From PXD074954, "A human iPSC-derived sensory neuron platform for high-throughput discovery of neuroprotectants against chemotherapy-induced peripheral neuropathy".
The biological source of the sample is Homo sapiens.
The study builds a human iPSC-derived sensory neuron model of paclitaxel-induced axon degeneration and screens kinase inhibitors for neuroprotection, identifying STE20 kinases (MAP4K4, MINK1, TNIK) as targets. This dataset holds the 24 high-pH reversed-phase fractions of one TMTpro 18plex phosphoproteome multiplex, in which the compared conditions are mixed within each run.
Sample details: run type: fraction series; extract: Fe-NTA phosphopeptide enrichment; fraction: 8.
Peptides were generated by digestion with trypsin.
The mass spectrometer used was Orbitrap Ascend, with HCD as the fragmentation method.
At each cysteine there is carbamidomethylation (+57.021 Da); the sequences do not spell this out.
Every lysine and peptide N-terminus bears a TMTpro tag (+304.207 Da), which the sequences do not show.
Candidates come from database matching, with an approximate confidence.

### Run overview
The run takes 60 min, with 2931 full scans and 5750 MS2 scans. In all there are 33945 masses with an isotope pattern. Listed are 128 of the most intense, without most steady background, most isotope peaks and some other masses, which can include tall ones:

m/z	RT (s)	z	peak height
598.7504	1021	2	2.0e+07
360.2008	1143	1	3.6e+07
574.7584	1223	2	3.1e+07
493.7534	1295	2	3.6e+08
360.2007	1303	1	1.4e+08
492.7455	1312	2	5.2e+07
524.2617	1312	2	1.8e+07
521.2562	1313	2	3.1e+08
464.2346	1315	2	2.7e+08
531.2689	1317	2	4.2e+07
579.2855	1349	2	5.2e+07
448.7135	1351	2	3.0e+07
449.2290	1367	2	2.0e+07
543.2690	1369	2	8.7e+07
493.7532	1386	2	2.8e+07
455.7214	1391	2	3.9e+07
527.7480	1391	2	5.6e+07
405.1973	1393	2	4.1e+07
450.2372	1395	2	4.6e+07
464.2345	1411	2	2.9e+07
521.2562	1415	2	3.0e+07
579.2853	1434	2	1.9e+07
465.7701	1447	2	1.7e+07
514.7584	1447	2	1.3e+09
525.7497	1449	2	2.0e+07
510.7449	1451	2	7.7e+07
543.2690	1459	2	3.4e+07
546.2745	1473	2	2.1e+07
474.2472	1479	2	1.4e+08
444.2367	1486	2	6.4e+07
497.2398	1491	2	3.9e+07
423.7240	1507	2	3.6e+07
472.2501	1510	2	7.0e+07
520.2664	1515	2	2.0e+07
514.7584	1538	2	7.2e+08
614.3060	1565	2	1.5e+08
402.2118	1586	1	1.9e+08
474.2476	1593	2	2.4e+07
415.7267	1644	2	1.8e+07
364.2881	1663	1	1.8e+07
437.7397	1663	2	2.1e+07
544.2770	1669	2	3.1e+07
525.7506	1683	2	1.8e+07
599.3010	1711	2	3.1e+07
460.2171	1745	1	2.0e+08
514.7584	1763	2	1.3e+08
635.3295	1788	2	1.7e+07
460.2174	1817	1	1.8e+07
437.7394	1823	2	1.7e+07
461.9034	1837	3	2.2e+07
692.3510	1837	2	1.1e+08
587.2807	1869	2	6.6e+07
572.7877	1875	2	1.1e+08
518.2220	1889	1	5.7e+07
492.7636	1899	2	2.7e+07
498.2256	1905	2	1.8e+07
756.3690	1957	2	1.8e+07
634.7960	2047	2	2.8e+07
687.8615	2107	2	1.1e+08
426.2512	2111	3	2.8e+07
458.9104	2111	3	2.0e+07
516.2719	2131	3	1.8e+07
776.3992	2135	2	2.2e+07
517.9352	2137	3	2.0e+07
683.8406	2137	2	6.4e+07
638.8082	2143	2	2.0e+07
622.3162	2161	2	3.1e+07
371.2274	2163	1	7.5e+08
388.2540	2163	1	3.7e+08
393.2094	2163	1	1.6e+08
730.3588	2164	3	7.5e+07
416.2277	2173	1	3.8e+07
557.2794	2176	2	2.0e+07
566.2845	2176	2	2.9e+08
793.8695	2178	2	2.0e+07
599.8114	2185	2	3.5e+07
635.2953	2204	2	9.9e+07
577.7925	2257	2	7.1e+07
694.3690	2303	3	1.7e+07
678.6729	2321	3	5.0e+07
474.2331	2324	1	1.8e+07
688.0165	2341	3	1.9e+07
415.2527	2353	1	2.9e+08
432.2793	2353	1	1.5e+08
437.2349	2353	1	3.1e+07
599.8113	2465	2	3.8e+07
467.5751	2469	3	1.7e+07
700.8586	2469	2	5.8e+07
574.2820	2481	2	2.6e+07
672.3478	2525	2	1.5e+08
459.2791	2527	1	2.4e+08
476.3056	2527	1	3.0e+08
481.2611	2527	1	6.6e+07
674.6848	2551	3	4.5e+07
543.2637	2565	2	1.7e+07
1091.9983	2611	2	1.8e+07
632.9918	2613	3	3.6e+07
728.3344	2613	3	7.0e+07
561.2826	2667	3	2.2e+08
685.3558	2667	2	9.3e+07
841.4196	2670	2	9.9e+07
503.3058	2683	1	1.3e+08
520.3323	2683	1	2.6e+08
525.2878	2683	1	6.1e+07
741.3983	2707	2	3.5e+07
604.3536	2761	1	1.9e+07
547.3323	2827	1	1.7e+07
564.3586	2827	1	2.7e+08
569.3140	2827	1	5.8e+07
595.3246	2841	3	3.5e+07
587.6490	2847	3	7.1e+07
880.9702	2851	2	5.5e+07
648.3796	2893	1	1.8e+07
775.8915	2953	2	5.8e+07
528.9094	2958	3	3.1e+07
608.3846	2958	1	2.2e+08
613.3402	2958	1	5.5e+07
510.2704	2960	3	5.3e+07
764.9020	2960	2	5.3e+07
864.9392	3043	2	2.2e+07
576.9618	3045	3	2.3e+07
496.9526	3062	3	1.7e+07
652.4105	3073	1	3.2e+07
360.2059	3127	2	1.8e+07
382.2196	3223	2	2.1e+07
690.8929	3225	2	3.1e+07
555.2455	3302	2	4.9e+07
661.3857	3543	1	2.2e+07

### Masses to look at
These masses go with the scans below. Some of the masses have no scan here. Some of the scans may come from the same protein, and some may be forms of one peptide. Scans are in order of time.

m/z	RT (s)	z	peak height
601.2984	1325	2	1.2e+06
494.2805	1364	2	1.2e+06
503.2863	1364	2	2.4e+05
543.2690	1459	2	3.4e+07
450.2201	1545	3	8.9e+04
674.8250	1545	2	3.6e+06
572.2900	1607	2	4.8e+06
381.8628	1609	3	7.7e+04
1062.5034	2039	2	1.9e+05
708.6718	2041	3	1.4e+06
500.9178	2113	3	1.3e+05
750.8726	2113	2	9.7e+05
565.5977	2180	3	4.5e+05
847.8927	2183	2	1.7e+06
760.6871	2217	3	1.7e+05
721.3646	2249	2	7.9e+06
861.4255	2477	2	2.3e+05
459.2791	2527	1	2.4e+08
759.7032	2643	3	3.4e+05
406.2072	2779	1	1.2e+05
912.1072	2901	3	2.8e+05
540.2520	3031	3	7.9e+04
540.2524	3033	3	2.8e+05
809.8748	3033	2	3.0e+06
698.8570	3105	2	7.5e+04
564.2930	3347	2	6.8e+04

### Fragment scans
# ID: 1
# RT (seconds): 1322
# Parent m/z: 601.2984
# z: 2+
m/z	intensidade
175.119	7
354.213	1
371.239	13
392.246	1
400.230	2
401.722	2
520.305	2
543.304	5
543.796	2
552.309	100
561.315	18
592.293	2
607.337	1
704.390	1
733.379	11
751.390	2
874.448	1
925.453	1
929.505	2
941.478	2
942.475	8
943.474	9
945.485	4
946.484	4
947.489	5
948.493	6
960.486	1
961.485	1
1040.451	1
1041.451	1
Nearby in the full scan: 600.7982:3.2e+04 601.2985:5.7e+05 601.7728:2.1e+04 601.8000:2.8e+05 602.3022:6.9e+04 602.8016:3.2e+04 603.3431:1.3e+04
Candidate: SQSGS[Phospho]PVR
Confidence: 98%
Protein: Protein TANC2 (TANC2, Q9HCD6)
Assignments:
| m/z | ion |
|---|---|
| 175.12 | y1 |
| 354.21 | y3-NH3 |
| 371.24 | y3 |
| 392.25 | b1 |
| 520.31 | b2 |
| 552.31 | precursor-H3PO4²⁺ |
| 592.29 | precursor-H2O²⁺ |
| 607.34 | b3 |
| 733.38 | b5-H3PO4 |
| 929.51 | b7-H3PO4 |

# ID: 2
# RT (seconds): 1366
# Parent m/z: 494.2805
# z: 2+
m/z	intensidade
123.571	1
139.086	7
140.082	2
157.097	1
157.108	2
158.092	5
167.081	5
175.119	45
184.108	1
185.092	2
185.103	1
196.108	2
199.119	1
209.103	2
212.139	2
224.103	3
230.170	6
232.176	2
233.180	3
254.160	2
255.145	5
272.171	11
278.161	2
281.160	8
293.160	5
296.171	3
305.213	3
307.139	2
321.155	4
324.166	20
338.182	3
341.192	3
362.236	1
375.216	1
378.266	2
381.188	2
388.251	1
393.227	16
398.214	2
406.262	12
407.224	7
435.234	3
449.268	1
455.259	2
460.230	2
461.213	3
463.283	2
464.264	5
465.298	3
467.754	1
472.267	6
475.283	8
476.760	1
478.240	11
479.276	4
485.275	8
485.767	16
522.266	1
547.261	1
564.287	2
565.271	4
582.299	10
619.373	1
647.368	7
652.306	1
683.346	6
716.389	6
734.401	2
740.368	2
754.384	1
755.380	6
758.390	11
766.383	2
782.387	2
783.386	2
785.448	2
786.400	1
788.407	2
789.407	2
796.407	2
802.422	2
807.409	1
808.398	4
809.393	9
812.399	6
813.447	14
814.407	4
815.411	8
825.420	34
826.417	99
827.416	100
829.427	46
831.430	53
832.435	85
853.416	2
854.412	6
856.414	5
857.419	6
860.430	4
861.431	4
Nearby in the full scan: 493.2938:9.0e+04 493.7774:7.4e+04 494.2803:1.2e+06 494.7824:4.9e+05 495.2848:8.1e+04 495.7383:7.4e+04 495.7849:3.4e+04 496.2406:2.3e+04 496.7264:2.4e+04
Candidate: TSPGS[Dehydrated]PR
Confidence: 90%
Protein: Coiled-coil domain-containing protein 86 (CCDC86, Q9H6F5) (or a close relative)
Assignments:
| m/z | ion |
|---|---|
| 157.11 | y1-H2O |
| 158.09 | y1-NH3 |
| 175.12 | y1 |
| 224.10 | int. PGS[Dehydrated] |
| 254.16 | y2-H2O |
| 255.15 | y2-NH3 |
| 272.17 | y2 |
| 305.21 | tag ion |
| 321.16 | int. PGS[Dehydrated]P |
| 324.17 | y3-NH3 |
| 341.19 | y3 |
| 378.27 | a1 |
| 381.19 | y4-NH3 |
| 398.21 | y4 |
| 406.26 | b1 |
| 465.30 | a2 |
| 475.28 | b2-H2O |
| 478.24 | y5-NH3 |
| 485.28 | precursor-H2O²⁺ |
| 485.77 | precursor-NH3²⁺ |
| 564.29 | y6-H2O |
| 565.27 | y6-NH3 |
| 582.30 | y6 |
| 619.37 | a4 |
| 647.37 | b4 |
| 716.39 | b5 |
| 785.45 | a6 |
| 813.45 | b6 |

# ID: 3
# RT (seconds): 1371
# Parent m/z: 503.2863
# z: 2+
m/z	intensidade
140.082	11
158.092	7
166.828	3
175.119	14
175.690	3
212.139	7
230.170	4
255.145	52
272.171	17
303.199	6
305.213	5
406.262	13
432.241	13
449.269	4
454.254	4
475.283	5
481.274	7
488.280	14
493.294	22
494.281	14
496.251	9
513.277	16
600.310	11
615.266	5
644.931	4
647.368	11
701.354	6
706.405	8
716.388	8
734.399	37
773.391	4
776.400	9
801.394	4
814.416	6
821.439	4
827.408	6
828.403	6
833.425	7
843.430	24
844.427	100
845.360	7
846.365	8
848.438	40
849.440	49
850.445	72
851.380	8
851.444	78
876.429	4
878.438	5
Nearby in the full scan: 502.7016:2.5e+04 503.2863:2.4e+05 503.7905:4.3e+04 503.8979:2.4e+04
Compared with scan 2, this peptide measures about 18.01 Da heavier. Recurring here: that scan's b1, b4, y1 and y2. Moved by the same mass: that scan's b5 to 734.40, y6 to 600.31.
Candidate: TSPGSPR
Confidence: 98%
Protein: Coiled-coil domain-containing protein 86 (CCDC86, Q9H6F5) (or a close relative)
Assignments:
| m/z | ion |
|---|---|
| 158.09 | y1-NH3 |
| 175.12 | y1 |
| 255.15 | y2-NH3 |
| 272.17 | y2 |
| 305.21 | tag ion |
| 406.26 | b1 |
| 475.28 | b2-H2O |
| 493.29 | b2 |
| 494.28 | precursor-H2O²⁺ |
| 496.25 | y5-NH3 |
| 513.28 | y5 |
| 600.31 | y6 |
| 647.37 | b4 |
| 706.41 | a5 |
| 716.39 | b5-H2O |
| 734.40 | b5 |

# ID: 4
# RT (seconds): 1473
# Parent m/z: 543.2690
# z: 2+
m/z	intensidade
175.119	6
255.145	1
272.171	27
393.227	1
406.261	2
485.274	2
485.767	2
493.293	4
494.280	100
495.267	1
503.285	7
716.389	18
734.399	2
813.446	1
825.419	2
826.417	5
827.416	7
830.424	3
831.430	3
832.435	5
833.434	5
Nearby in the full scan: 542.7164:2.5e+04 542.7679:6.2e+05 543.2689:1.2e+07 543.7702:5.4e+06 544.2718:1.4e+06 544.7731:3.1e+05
Against scan 3, the neutral mass is about 79.97 Da heavier. Shared peaks include that scan's b1, b2, y1 and y2.
Candidate: TSPGS[Phospho]PR
Confidence: 99%
Protein: Coiled-coil domain-containing protein 86 (CCDC86, Q9H6F5) (or a close relative)
Assignments:
| m/z | ion |
|---|---|
| 175.12 | y1 |
| 255.15 | y2-NH3 |
| 272.17 | y2 |
| 406.26 | b1 |
| 493.29 | b2 |
| 494.28 | precursor-H3PO4²⁺ |
| 495.27 | y5-H3PO4 |
| 716.39 | b5-H3PO4 |
| 813.45 | b6-H3PO4 |

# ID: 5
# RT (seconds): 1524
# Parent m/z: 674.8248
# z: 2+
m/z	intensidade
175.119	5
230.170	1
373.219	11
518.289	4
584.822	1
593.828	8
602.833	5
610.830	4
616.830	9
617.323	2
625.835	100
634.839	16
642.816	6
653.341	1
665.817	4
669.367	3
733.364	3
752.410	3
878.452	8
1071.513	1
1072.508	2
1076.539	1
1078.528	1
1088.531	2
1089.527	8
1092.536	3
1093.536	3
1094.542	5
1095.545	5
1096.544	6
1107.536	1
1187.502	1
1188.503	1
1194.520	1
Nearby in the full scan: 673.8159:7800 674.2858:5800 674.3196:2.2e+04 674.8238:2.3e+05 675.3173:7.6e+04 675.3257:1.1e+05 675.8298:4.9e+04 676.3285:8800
Candidate: SSSSVGS[Phospho]PTR
Confidence: 90%
Protein: Protein TANC2 (TANC2, Q9HCD6)
Assignments:
| m/z | ion |
|---|---|
| 175.12 | y1 |
| 373.22 | y3 |
| 625.84 | precursor-H3PO4²⁺ |
| 653.34 | b4 |
| 665.82 | precursor-H2O²⁺ |
| 752.41 | b5 |
| 878.45 | b7-H3PO4 |
| 1076.54 | b9-H3PO4 |

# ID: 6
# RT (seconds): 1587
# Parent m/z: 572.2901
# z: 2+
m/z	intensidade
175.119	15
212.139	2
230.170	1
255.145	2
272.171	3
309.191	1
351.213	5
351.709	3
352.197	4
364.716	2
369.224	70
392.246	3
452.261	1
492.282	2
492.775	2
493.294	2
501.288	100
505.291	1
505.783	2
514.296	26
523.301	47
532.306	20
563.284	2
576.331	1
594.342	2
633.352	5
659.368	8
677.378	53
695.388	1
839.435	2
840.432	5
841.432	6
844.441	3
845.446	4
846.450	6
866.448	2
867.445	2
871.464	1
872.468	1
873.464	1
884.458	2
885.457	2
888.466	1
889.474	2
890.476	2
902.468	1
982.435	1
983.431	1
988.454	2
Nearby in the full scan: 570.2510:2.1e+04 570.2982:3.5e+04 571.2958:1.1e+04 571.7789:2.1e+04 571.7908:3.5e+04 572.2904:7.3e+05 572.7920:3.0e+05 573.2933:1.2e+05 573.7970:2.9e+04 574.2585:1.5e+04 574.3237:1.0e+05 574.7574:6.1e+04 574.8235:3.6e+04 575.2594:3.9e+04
Candidate: STTT[Phospho]PPR
Confidence: 99%
Protein: Helicase SRCAP (SRCAP, Q6ZRS2)
Assignments:
| m/z | ion |
|---|---|
| 175.12 | y1 |
| 255.15 | y2-NH3 |
| 272.17 | y2 |
| 351.21 | y3-H2O |
| 352.20 | y3-NH3 |
| 369.22 | y3 |
| 392.25 | b1 |
| 452.26 | y4-H3PO4 |
| 493.29 | b2 |
| 523.30 | precursor-H3PO4²⁺ |
| 563.28 | precursor-H2O²⁺ |
| 576.33 | b3-H2O |
| 594.34 | b3 |
| 677.38 | b4-H3PO4 |

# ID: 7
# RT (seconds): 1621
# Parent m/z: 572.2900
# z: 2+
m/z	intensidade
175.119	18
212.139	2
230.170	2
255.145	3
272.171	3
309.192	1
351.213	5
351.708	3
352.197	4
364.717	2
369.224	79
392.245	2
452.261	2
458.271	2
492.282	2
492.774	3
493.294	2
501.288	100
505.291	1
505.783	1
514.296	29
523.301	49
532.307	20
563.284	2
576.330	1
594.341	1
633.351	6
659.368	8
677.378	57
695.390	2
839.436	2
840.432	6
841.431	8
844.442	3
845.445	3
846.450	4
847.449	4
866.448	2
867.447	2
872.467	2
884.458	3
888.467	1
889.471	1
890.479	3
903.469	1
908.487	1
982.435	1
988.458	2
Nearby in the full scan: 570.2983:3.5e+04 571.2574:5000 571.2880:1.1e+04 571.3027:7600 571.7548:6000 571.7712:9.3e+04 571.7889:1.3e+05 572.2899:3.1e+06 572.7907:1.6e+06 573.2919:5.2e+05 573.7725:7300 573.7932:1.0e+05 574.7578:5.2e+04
The same precursor as scan 6. The peaks in common include scan 6's b1, b2, b3, y1, y2 and y3.
Candidate: STTT[Phospho]PPR
Confidence: 99%
Protein: Helicase SRCAP (SRCAP, Q6ZRS2)
Assignments:
| m/z | ion |
|---|---|
| 175.12 | y1 |
| 255.15 | y2-NH3 |
| 272.17 | y2 |
| 351.21 | y3-H2O |
| 352.20 | y3-NH3 |
| 369.22 | y3 |
| 392.25 | b1 |
| 452.26 | y4-H3PO4 |
| 493.29 | b2 |
| 523.30 | precursor-H3PO4²⁺ |
| 563.28 | precursor-H2O²⁺ |
| 576.33 | b3-H2O |
| 594.34 | b3 |
| 677.38 | b4-H3PO4 |

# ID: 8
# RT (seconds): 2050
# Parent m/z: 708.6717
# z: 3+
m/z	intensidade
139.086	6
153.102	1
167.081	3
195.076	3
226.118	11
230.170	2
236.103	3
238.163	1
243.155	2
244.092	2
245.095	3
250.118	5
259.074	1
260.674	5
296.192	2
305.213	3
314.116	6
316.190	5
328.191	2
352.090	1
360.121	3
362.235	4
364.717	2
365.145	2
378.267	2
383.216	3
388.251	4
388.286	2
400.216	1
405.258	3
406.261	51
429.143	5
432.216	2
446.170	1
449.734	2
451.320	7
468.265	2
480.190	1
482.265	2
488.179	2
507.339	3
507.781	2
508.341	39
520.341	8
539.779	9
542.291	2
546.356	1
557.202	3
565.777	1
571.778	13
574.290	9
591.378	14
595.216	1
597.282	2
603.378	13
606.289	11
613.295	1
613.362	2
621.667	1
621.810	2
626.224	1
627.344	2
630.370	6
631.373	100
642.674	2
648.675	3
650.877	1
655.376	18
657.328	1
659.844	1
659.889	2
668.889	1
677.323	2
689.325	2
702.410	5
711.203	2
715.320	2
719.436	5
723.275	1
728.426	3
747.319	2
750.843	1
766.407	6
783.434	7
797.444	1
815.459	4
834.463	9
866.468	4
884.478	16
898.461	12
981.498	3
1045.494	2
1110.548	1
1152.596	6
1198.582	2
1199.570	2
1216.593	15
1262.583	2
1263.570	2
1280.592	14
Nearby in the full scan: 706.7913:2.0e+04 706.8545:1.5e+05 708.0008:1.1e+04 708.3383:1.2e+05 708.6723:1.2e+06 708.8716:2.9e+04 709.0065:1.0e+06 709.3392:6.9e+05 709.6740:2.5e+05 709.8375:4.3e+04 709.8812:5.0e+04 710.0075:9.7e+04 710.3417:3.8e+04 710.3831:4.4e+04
Candidate: TPQPSS[Phospho]PM[Oxidation]DQM[Oxidation]GK
Confidence: 99%
Protein: AT-rich interactive domain-containing protein 1A (ARID1A, O14497)
Assignments:
| m/z | ion |
|---|---|
| 226.12 | int. PQ |
| 244.09 | int. DQ |
| 245.10 | int. PM[Oxidation] |
| 296.19 | y3-CH4SO²⁺ |
| 305.21 | tag ion |
| 328.19 | y3²⁺ |
| 352.09 | int. PSS[Phospho] |
| 360.12 | int. PM[Oxidation]D |
| 378.27 | a1 |
| 406.26 | b1 |
| 449.73 | y5²⁺ |
| 451.32 | y1 |
| 488.18 | int. PM[Oxidation]DQ |
| 508.34 | y2 |
| 539.78 | y7-CH4SO²⁺ |
| 571.78 | y7²⁺ |
| 591.38 | y3-CH4SO |
| 603.38 | a3 |
| 606.29 | y8-H3PO4²⁺ |
| 613.36 | b3-H2O |
| 631.37 | b3 |
| 655.38 | y3 |
| 711.20 | int. PSS[Phospho]PM[Oxidation]D |
| 715.32 | y10-CH4SO²⁺ |
| 719.44 | y4-CH4SO |
| 728.43 | b4 |
| 747.32 | y10²⁺ |
| 766.41 | y4-NH3 |
| 783.43 | y4 |
| 797.44 | b5-H2O |
| 815.46 | b5 |
| 834.46 | y5-CH4SO |
| 884.48 | b6-H3PO4 |
| 898.46 | y5 |
| 981.50 | y6-CH4SO |
| 1045.49 | y6 |

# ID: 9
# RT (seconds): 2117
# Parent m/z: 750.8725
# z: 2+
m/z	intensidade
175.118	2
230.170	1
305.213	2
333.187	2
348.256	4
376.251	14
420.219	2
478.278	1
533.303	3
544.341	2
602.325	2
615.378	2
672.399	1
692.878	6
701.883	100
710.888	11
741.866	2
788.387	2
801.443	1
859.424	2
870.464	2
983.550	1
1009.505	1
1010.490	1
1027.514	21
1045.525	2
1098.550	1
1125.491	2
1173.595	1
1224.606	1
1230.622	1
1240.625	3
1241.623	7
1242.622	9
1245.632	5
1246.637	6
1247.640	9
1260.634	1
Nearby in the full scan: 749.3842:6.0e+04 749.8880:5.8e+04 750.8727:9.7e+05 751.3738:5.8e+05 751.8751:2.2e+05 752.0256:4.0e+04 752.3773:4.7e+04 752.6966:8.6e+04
Candidate: APAAGES[Phospho]LSGTR
Confidence: 99%
Protein: TBC1 domain family member 10A (TBC1D10A, Q9BXI6)
Assignments:
| m/z | ion |
|---|---|
| 175.12 | y1 |
| 305.21 | tag ion |
| 333.19 | y3 |
| 348.26 | a1 |
| 376.25 | b1 |
| 420.22 | y4 |
| 533.30 | y5 |
| 544.34 | b3 |
| 602.33 | y6-H3PO4 |
| 615.38 | b4 |
| 672.40 | b5 |
| 701.88 | precursor-H3PO4²⁺ |
| 741.87 | precursor-H2O²⁺ |
| 788.39 | y8-H3PO4 |
| 801.44 | b6 |
| 859.42 | y9-H3PO4 |
| 870.46 | b7-H3PO4 |
| 983.55 | b8-H3PO4 |
| 1027.51 | y11-H3PO4 |
| 1125.49 | y11 |

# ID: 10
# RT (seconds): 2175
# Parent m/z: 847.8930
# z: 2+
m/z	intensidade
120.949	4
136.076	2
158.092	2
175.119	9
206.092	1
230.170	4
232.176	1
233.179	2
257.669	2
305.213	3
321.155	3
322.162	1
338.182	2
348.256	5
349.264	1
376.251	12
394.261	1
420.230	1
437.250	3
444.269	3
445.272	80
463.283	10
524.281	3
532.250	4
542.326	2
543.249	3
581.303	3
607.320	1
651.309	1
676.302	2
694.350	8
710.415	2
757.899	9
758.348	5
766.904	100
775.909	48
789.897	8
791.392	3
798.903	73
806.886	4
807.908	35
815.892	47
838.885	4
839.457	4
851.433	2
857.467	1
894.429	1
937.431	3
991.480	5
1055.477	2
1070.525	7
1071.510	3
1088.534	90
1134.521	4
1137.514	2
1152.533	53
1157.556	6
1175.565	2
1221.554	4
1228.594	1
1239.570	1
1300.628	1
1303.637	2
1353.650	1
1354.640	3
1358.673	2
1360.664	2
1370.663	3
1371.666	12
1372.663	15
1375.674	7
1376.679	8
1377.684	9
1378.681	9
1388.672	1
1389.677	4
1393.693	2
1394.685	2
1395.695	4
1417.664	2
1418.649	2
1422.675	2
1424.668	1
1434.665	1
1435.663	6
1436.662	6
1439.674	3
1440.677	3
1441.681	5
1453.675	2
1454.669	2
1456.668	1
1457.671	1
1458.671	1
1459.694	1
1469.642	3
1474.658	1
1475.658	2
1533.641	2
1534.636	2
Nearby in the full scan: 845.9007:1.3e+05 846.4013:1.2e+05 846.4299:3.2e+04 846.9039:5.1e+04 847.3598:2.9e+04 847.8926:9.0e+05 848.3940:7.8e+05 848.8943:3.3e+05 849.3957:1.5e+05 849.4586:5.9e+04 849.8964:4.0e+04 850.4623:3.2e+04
Candidate: AS[Phospho]PPAESM[Oxidation]SVYR
Confidence: 99%
Protein: Protein TANC2 (TANC2, Q9HCD6)
Assignments:
| m/z | ion |
|---|---|
| 136.08 | imm Y |
| 158.09 | y1-NH3 |
| 175.12 | y1 |
| 305.21 | tag ion |
| 321.16 | y2-NH3 |
| 338.18 | y2 |
| 348.26 | a1 |
| 376.25 | b1 |
| 437.25 | y3 |
| 445.27 | b2-H3PO4 |
| 524.28 | y4 |
| 542.33 | b3-H3PO4 |
| 543.25 | b2 |
| 607.32 | y5-CH4SO |
| 694.35 | y6-CH4SO |
| 710.42 | b5-H3PO4 |
| 758.35 | y6 |
| 798.90 | precursor-H3PO4²⁺ |
| 815.89 | precursor-CH4SO²⁺ |
| 838.89 | precursor-H2O²⁺ |
| 839.46 | b6-H3PO4 |
| 894.43 | y8-CH4SO |
| 937.43 | b6 |
| 991.48 | y9-CH4SO |
| 1055.48 | y9 |
| 1088.53 | y10-CH4SO |
| 1134.52 | y10-H2O |
| 1152.53 | y10 |
| 1221.55 | y11-H3PO4 |
| 1422.68 | b11-H3PO4 |
| 1456.67 | b11-CH4SO |
| 1457.67 | b11-CH4SO M+1 |
| 1458.67 | b11-CH4SO M+2 |

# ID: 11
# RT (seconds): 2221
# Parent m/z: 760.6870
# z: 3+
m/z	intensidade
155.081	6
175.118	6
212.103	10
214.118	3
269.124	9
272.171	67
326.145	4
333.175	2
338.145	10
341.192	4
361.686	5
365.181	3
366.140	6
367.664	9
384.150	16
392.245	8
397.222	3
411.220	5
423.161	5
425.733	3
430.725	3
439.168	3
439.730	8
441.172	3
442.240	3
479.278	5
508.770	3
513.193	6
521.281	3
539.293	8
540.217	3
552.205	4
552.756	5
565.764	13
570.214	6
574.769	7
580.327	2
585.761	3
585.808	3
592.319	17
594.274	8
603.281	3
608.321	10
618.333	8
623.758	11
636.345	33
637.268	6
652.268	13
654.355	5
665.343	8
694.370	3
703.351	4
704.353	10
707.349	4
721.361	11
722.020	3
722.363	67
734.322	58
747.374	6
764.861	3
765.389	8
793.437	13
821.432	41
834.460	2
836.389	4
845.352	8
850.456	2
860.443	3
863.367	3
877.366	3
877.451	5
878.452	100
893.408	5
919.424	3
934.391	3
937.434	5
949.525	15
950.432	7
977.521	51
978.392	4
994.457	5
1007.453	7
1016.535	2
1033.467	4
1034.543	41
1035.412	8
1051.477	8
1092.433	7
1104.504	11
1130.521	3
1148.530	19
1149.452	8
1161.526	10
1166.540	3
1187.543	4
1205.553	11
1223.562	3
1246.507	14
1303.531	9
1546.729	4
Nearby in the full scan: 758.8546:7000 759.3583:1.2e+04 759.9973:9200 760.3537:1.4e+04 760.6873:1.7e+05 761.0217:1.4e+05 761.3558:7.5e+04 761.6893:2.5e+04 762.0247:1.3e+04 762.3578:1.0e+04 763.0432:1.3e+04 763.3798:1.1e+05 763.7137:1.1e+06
Candidate: SSEGGVGVGPGGGDEPPTS[Phospho]PR
Confidence: 99%
Protein: Insulin receptor substrate 2 (IRS2, Q9Y4H2)
Assignments:
| m/z | ion |
|---|---|
| 155.08 | int. GP |
| 175.12 | y1 |
| 212.10 | int. GPG |
| 214.12 | int. GGV |
| 269.12 | int. GPGG |
| 272.17 | y2 |
| 341.19 | y3-H3PO4 |
| 367.66 | y6²⁺ |
| 384.15 | int. PGGGD |
| 392.25 | b1 |
| 439.17 | y3 |
| 442.24 | y4-H3PO4 |
| 479.28 | b2 |
| 513.19 | int. PGGGDE |
| 539.29 | y5-H3PO4 |
| 540.22 | y4 |
| 574.77 | y12-H3PO4²⁺ |
| 580.33 | a3 |
| 603.28 | y13-H3PO4²⁺ |
| 608.32 | b3 |
| 623.76 | y12²⁺ |
| 636.35 | y6-H3PO4 |
| 637.27 | y5 |
| 652.27 | y13²⁺ |
| 665.34 | b4 |
| 694.37 | a5 |
| 704.35 | b5-H2O |
| 722.36 | b5 |
| 734.32 | y6 |
| 765.39 | y7-H3PO4 |
| 793.44 | a6 |
| 821.43 | b6 |
| 845.35 | y7-H2O |
| 850.46 | a7 |
| 860.44 | b7-H2O |
| 863.37 | y7 |
| 878.45 | b7 |
| 937.43 | y9-H3PO4 |
| 949.53 | a8 |
| 977.52 | b8 |
| 978.39 | y8 |
| 994.46 | y10-H3PO4 |
| 1016.54 | b9-H2O |
| 1034.54 | b9 |
| 1035.41 | y9 |
| 1051.48 | y11-H3PO4 |
| 1092.43 | y10 |
| 1148.53 | y12-H3PO4 |
| 1149.45 | y11 |
| 1205.55 | y13-H3PO4 |
| 1246.51 | y12 |
| 1303.53 | y13 |
| 1546.73 | b15 |

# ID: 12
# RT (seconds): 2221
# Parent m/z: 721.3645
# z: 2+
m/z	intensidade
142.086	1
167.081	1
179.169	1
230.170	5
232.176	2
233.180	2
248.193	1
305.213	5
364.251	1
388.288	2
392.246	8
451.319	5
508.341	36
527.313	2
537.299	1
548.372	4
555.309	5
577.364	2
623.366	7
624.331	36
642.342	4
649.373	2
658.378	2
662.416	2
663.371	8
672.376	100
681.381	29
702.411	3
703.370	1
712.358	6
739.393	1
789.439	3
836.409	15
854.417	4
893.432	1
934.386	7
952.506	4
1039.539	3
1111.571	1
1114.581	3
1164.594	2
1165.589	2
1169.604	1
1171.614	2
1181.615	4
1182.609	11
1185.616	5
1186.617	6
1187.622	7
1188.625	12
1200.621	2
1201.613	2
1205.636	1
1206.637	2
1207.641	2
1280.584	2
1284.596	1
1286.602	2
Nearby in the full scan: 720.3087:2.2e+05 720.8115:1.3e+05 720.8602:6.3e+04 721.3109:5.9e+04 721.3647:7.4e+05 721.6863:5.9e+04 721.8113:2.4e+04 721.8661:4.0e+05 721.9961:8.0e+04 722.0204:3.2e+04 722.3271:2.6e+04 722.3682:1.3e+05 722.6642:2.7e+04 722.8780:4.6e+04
Candidate: SYS[Phospho]PDGK
Confidence: 99%
Protein: Matrin-3 (MATR3, P43243)
Assignments:
| m/z | ion |
|---|---|
| 305.21 | tag ion |
| 364.25 | a1 |
| 392.25 | b1 |
| 451.32 | y1 |
| 508.34 | y2 |
| 527.31 | a2 |
| 537.30 | b2-H2O |
| 555.31 | b2 |
| 623.37 | y3 |
| 624.33 | b3-H3PO4 |
| 672.38 | precursor-H3PO4²⁺ |
| 702.41 | y4-H2O |
| 712.36 | precursor-H2O²⁺ |
| 789.44 | y5-H3PO4 |
| 836.41 | b5-H3PO4 |
| 893.43 | b6-H3PO4 |
| 934.39 | b5 |
| 952.51 | y6-H3PO4 |

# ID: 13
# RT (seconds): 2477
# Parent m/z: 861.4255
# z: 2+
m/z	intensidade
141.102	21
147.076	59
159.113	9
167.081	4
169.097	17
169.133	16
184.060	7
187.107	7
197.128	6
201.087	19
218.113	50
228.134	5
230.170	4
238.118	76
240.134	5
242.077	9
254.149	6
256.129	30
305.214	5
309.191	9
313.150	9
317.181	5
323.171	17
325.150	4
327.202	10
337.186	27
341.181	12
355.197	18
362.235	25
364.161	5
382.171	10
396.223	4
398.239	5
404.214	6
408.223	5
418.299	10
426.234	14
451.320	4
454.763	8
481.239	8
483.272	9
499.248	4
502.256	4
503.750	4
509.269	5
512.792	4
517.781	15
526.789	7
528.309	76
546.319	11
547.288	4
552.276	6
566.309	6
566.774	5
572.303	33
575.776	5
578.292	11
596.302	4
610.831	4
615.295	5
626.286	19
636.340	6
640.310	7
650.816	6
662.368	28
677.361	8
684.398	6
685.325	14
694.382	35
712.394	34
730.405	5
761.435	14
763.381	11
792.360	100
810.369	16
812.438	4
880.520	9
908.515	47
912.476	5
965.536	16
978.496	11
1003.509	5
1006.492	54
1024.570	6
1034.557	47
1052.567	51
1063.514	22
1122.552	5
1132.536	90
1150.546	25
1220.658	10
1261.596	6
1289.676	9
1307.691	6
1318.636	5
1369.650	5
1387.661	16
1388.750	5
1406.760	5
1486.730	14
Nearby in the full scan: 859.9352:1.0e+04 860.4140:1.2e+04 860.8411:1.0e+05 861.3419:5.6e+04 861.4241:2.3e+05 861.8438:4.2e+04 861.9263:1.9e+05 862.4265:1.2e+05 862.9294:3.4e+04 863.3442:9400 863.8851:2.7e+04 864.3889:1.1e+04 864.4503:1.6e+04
Candidate: GPS[Phospho]PSPVGSPASVAQ
Confidence: 98%
Protein: AT-rich interactive domain-containing protein 1A (ARID1A, O14497)
Assignments:
| m/z | ion |
|---|---|
| 141.10 | int. PA-CO |
| 147.08 | y1 |
| 159.11 | int. SV-CO |
| 169.10 | int. PA |
| 169.13 | int. PV-CO |
| 187.11 | int. SV |
| 197.13 | int. PV |
| 201.09 | y2-NH3 |
| 218.11 | y2 |
| 238.12 | int. SPA-H2O |
| 254.15 | int. PVG |
| 256.13 | int. SPA |
| 305.21 | tag ion |
| 313.15 | int. GSPA |
| 317.18 | y3 |
| 341.18 | int. SPVG |
| 355.20 | int. PASV |
| 362.24 | b1 |
| 404.21 | y4 |
| 426.23 | int. PASVA |
| 509.27 | int. PVGSPA |
| 528.31 | b3-H3PO4 |
| 572.30 | y6 |
| 626.29 | b3 |
| 712.39 | b5-H3PO4 |
| 792.36 | b5-H2O |
| 810.37 | b5 |
| 812.44 | precursor-H3PO4²⁺ |
| 908.52 | b7-H3PO4 |
| 912.48 | y10 |
| 965.54 | b8-H3PO4 |
| 978.50 | a7 |
| 1006.49 | b7 |
| 1052.57 | b9-H3PO4 |
| 1063.51 | b8 |
| 1122.55 | a9 |
| 1132.54 | b9-H2O |
| 1150.55 | b9 |
| 1220.66 | b11-H3PO4 |
| 1307.69 | b12-H3PO4 |
| 1318.64 | b11 |
| 1387.66 | b12-H2O |
| 1406.76 | b13-H3PO4 |
| 1486.73 | b13-H2O |

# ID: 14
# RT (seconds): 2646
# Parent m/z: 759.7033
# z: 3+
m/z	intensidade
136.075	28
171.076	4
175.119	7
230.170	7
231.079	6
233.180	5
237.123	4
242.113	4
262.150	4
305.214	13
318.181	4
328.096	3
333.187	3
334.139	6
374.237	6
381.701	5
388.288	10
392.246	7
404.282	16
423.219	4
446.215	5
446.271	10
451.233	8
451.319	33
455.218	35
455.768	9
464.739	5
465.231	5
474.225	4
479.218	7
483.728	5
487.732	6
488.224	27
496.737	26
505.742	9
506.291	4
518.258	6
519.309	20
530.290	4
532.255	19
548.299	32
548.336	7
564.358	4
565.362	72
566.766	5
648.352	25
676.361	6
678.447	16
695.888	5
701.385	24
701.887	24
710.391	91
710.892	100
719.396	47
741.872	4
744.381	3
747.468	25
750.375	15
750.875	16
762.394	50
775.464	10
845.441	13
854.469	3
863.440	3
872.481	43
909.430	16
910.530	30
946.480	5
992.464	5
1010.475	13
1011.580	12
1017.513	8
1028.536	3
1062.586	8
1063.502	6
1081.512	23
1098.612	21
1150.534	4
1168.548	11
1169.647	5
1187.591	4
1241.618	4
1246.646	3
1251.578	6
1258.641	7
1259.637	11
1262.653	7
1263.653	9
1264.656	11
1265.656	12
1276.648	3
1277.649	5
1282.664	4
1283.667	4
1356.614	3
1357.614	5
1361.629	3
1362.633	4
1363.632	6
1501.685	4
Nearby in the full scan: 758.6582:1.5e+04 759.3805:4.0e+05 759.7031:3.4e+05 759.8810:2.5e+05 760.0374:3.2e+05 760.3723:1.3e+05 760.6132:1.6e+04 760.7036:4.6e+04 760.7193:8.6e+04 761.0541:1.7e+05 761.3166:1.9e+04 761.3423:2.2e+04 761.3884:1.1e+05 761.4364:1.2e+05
Candidate: VDENM[Oxidation]TASTYS[Phospho]LNK
Confidence: 99%
Protein: Protein TANC2 (TANC2, Q9HCD6)
Assignments:
| m/z | ion |
|---|---|
| 136.08 | imm Y |
| 305.21 | tag ion |
| 374.24 | y4-H3PO4²⁺ |
| 404.28 | b1 |
| 451.32 | y1 |
| 455.77 | y5-H3PO4²⁺ |
| 506.29 | y6-H3PO4²⁺ |
| 519.31 | b2 |
| 548.34 | y2-NH3 |
| 565.36 | y2 |
| 648.35 | b3 |
| 678.45 | y3 |
| 744.38 | b4-H2O |
| 747.47 | y4-H3PO4 |
| 762.39 | b4 |
| 845.44 | y4 |
| 909.43 | b5 |
| 910.53 | y5-H3PO4 |
| 946.48 | b6-CH4SO |
| 992.46 | b6-H2O |
| 1010.48 | b6 |
| 1011.58 | y6-H3PO4 |
| 1017.51 | b7-CH4SO |
| 1063.50 | b7-H2O |
| 1081.51 | b7 |
| 1098.61 | y7-H3PO4 |
| 1150.53 | b8-H2O |
| 1168.55 | b8 |
| 1169.65 | y8-H3PO4 |
| 1251.58 | b9-H2O |
| 1501.69 | b11-H3PO4 |

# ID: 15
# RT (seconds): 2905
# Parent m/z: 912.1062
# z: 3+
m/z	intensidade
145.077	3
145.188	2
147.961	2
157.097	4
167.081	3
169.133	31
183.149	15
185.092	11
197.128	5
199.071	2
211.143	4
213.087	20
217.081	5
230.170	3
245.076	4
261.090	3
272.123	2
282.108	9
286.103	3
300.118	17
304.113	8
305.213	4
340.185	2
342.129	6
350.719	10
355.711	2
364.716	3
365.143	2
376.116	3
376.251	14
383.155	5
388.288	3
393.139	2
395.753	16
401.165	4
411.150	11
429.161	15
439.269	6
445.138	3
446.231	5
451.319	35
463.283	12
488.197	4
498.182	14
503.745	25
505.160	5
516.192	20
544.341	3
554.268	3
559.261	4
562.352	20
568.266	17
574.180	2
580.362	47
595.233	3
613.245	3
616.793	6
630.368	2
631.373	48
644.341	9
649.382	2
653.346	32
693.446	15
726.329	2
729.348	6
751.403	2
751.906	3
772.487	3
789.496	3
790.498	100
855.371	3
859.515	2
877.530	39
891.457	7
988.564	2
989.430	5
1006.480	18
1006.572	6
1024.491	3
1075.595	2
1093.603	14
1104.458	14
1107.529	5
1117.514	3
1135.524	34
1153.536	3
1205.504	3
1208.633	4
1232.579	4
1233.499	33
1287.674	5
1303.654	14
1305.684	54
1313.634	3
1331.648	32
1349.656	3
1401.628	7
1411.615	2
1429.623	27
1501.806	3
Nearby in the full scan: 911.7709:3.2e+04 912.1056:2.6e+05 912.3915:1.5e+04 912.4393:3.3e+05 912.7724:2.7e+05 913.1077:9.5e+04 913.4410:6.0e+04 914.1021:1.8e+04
Candidate: no confident match

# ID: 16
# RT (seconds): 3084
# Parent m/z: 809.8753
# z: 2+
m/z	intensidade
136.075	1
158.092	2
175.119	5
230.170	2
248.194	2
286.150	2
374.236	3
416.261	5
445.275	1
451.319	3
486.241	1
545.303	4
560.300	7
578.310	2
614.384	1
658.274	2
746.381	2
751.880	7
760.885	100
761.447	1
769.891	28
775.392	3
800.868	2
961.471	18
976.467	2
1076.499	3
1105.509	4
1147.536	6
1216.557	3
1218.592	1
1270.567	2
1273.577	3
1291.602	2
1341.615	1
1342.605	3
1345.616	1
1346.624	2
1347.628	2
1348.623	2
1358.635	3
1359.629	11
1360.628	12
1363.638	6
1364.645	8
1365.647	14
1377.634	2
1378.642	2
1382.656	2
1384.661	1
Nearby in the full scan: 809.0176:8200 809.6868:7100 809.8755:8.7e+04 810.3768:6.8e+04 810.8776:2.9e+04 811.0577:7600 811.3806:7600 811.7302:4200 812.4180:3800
Candidate: S[Phospho]ADWTEELGAR
Confidence: 99%
Protein: Formin-2 (FMN2, Q9NZ56)
Assignments:
| m/z | ion |
|---|---|
| 158.09 | y1-NH3 |
| 175.12 | y1 |
| 286.15 | y3-NH3 |
| 416.26 | y4 |
| 445.28 | b2-H3PO4 |
| 545.30 | y5 |
| 560.30 | b3-H3PO4 |
| 658.27 | b3 |
| 746.38 | b4-H3PO4 |
| 760.89 | precursor-H3PO4²⁺ |
| 775.39 | y7 |
| 800.87 | precursor-H2O²⁺ |
| 961.47 | y8 |
| 976.47 | b6-H3PO4 |
| 1076.50 | y9 |
| 1105.51 | b7-H3PO4 |
| 1147.54 | y10 |
| 1218.59 | b8-H3PO4 |

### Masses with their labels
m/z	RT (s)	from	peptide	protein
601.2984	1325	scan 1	SQSGS[Phospho]PVR	TANC2
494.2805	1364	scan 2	TSPGS[Dehydrated]PR	CCDC86 (or a close relative)
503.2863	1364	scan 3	TSPGSPR	CCDC86 (or a close relative)
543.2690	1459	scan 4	TSPGS[Phospho]PR	CCDC86 (or a close relative)
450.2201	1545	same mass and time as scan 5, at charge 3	SSSSVGS[Phospho]PTR	TANC2
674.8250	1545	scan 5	SSSSVGS[Phospho]PTR	TANC2
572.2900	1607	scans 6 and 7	STTT[Phospho]PPR	SRCAP
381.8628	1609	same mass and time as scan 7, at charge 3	STTT[Phospho]PPR	SRCAP
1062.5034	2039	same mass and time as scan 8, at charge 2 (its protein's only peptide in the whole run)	TPQPSS[Phospho]PM[Oxidation]DQM[Oxidation]GK	ARID1A (rests on one peptide)
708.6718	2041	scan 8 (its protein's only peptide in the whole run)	TPQPSS[Phospho]PM[Oxidation]DQM[Oxidation]GK	ARID1A (rests on one peptide)
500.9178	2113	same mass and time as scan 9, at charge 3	APAAGES[Phospho]LSGTR	TBC1D10A
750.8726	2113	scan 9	APAAGES[Phospho]LSGTR	TBC1D10A
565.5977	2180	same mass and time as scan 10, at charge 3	AS[Phospho]PPAESM[Oxidation]SVYR	TANC2
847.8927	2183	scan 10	AS[Phospho]PPAESM[Oxidation]SVYR	TANC2
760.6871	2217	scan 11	SSEGGVGVGPGGGDEPPTS[Phospho]PR	IRS2
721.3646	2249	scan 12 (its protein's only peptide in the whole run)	SYS[Phospho]PDGK	MATR3 (rests on one peptide)
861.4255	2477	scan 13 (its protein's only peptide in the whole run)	GPS[Phospho]PSPVGSPASVAQ	ARID1A (rests on one peptide)
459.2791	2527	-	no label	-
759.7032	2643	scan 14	VDENM[Oxidation]TASTYS[Phospho]LNK	TANC2
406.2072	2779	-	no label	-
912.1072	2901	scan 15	no label	-
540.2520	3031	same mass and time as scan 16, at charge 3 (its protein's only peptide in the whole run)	S[Phospho]ADWTEELGAR	FMN2 (rests on one peptide)
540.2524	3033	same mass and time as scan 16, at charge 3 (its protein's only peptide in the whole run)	S[Phospho]ADWTEELGAR	FMN2 (rests on one peptide)
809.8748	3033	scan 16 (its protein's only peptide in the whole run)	S[Phospho]ADWTEELGAR	FMN2 (rests on one peptide)
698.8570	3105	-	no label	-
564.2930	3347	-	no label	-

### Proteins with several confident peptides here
- Scans 1, 5, 10 and 14: 4 peptides of Protein TANC2 (TANC2, Q9HCD6). These scans cover residues 228-241, 1470-1479 and 1544-1563 of its 1990 residues.
- Scans 8 and 13: 2 peptides of AT-rich interactive domain-containing protein 1A (ARID1A, O14497). These scans cover residues 377-389 and 694-708 of its 2285 residues.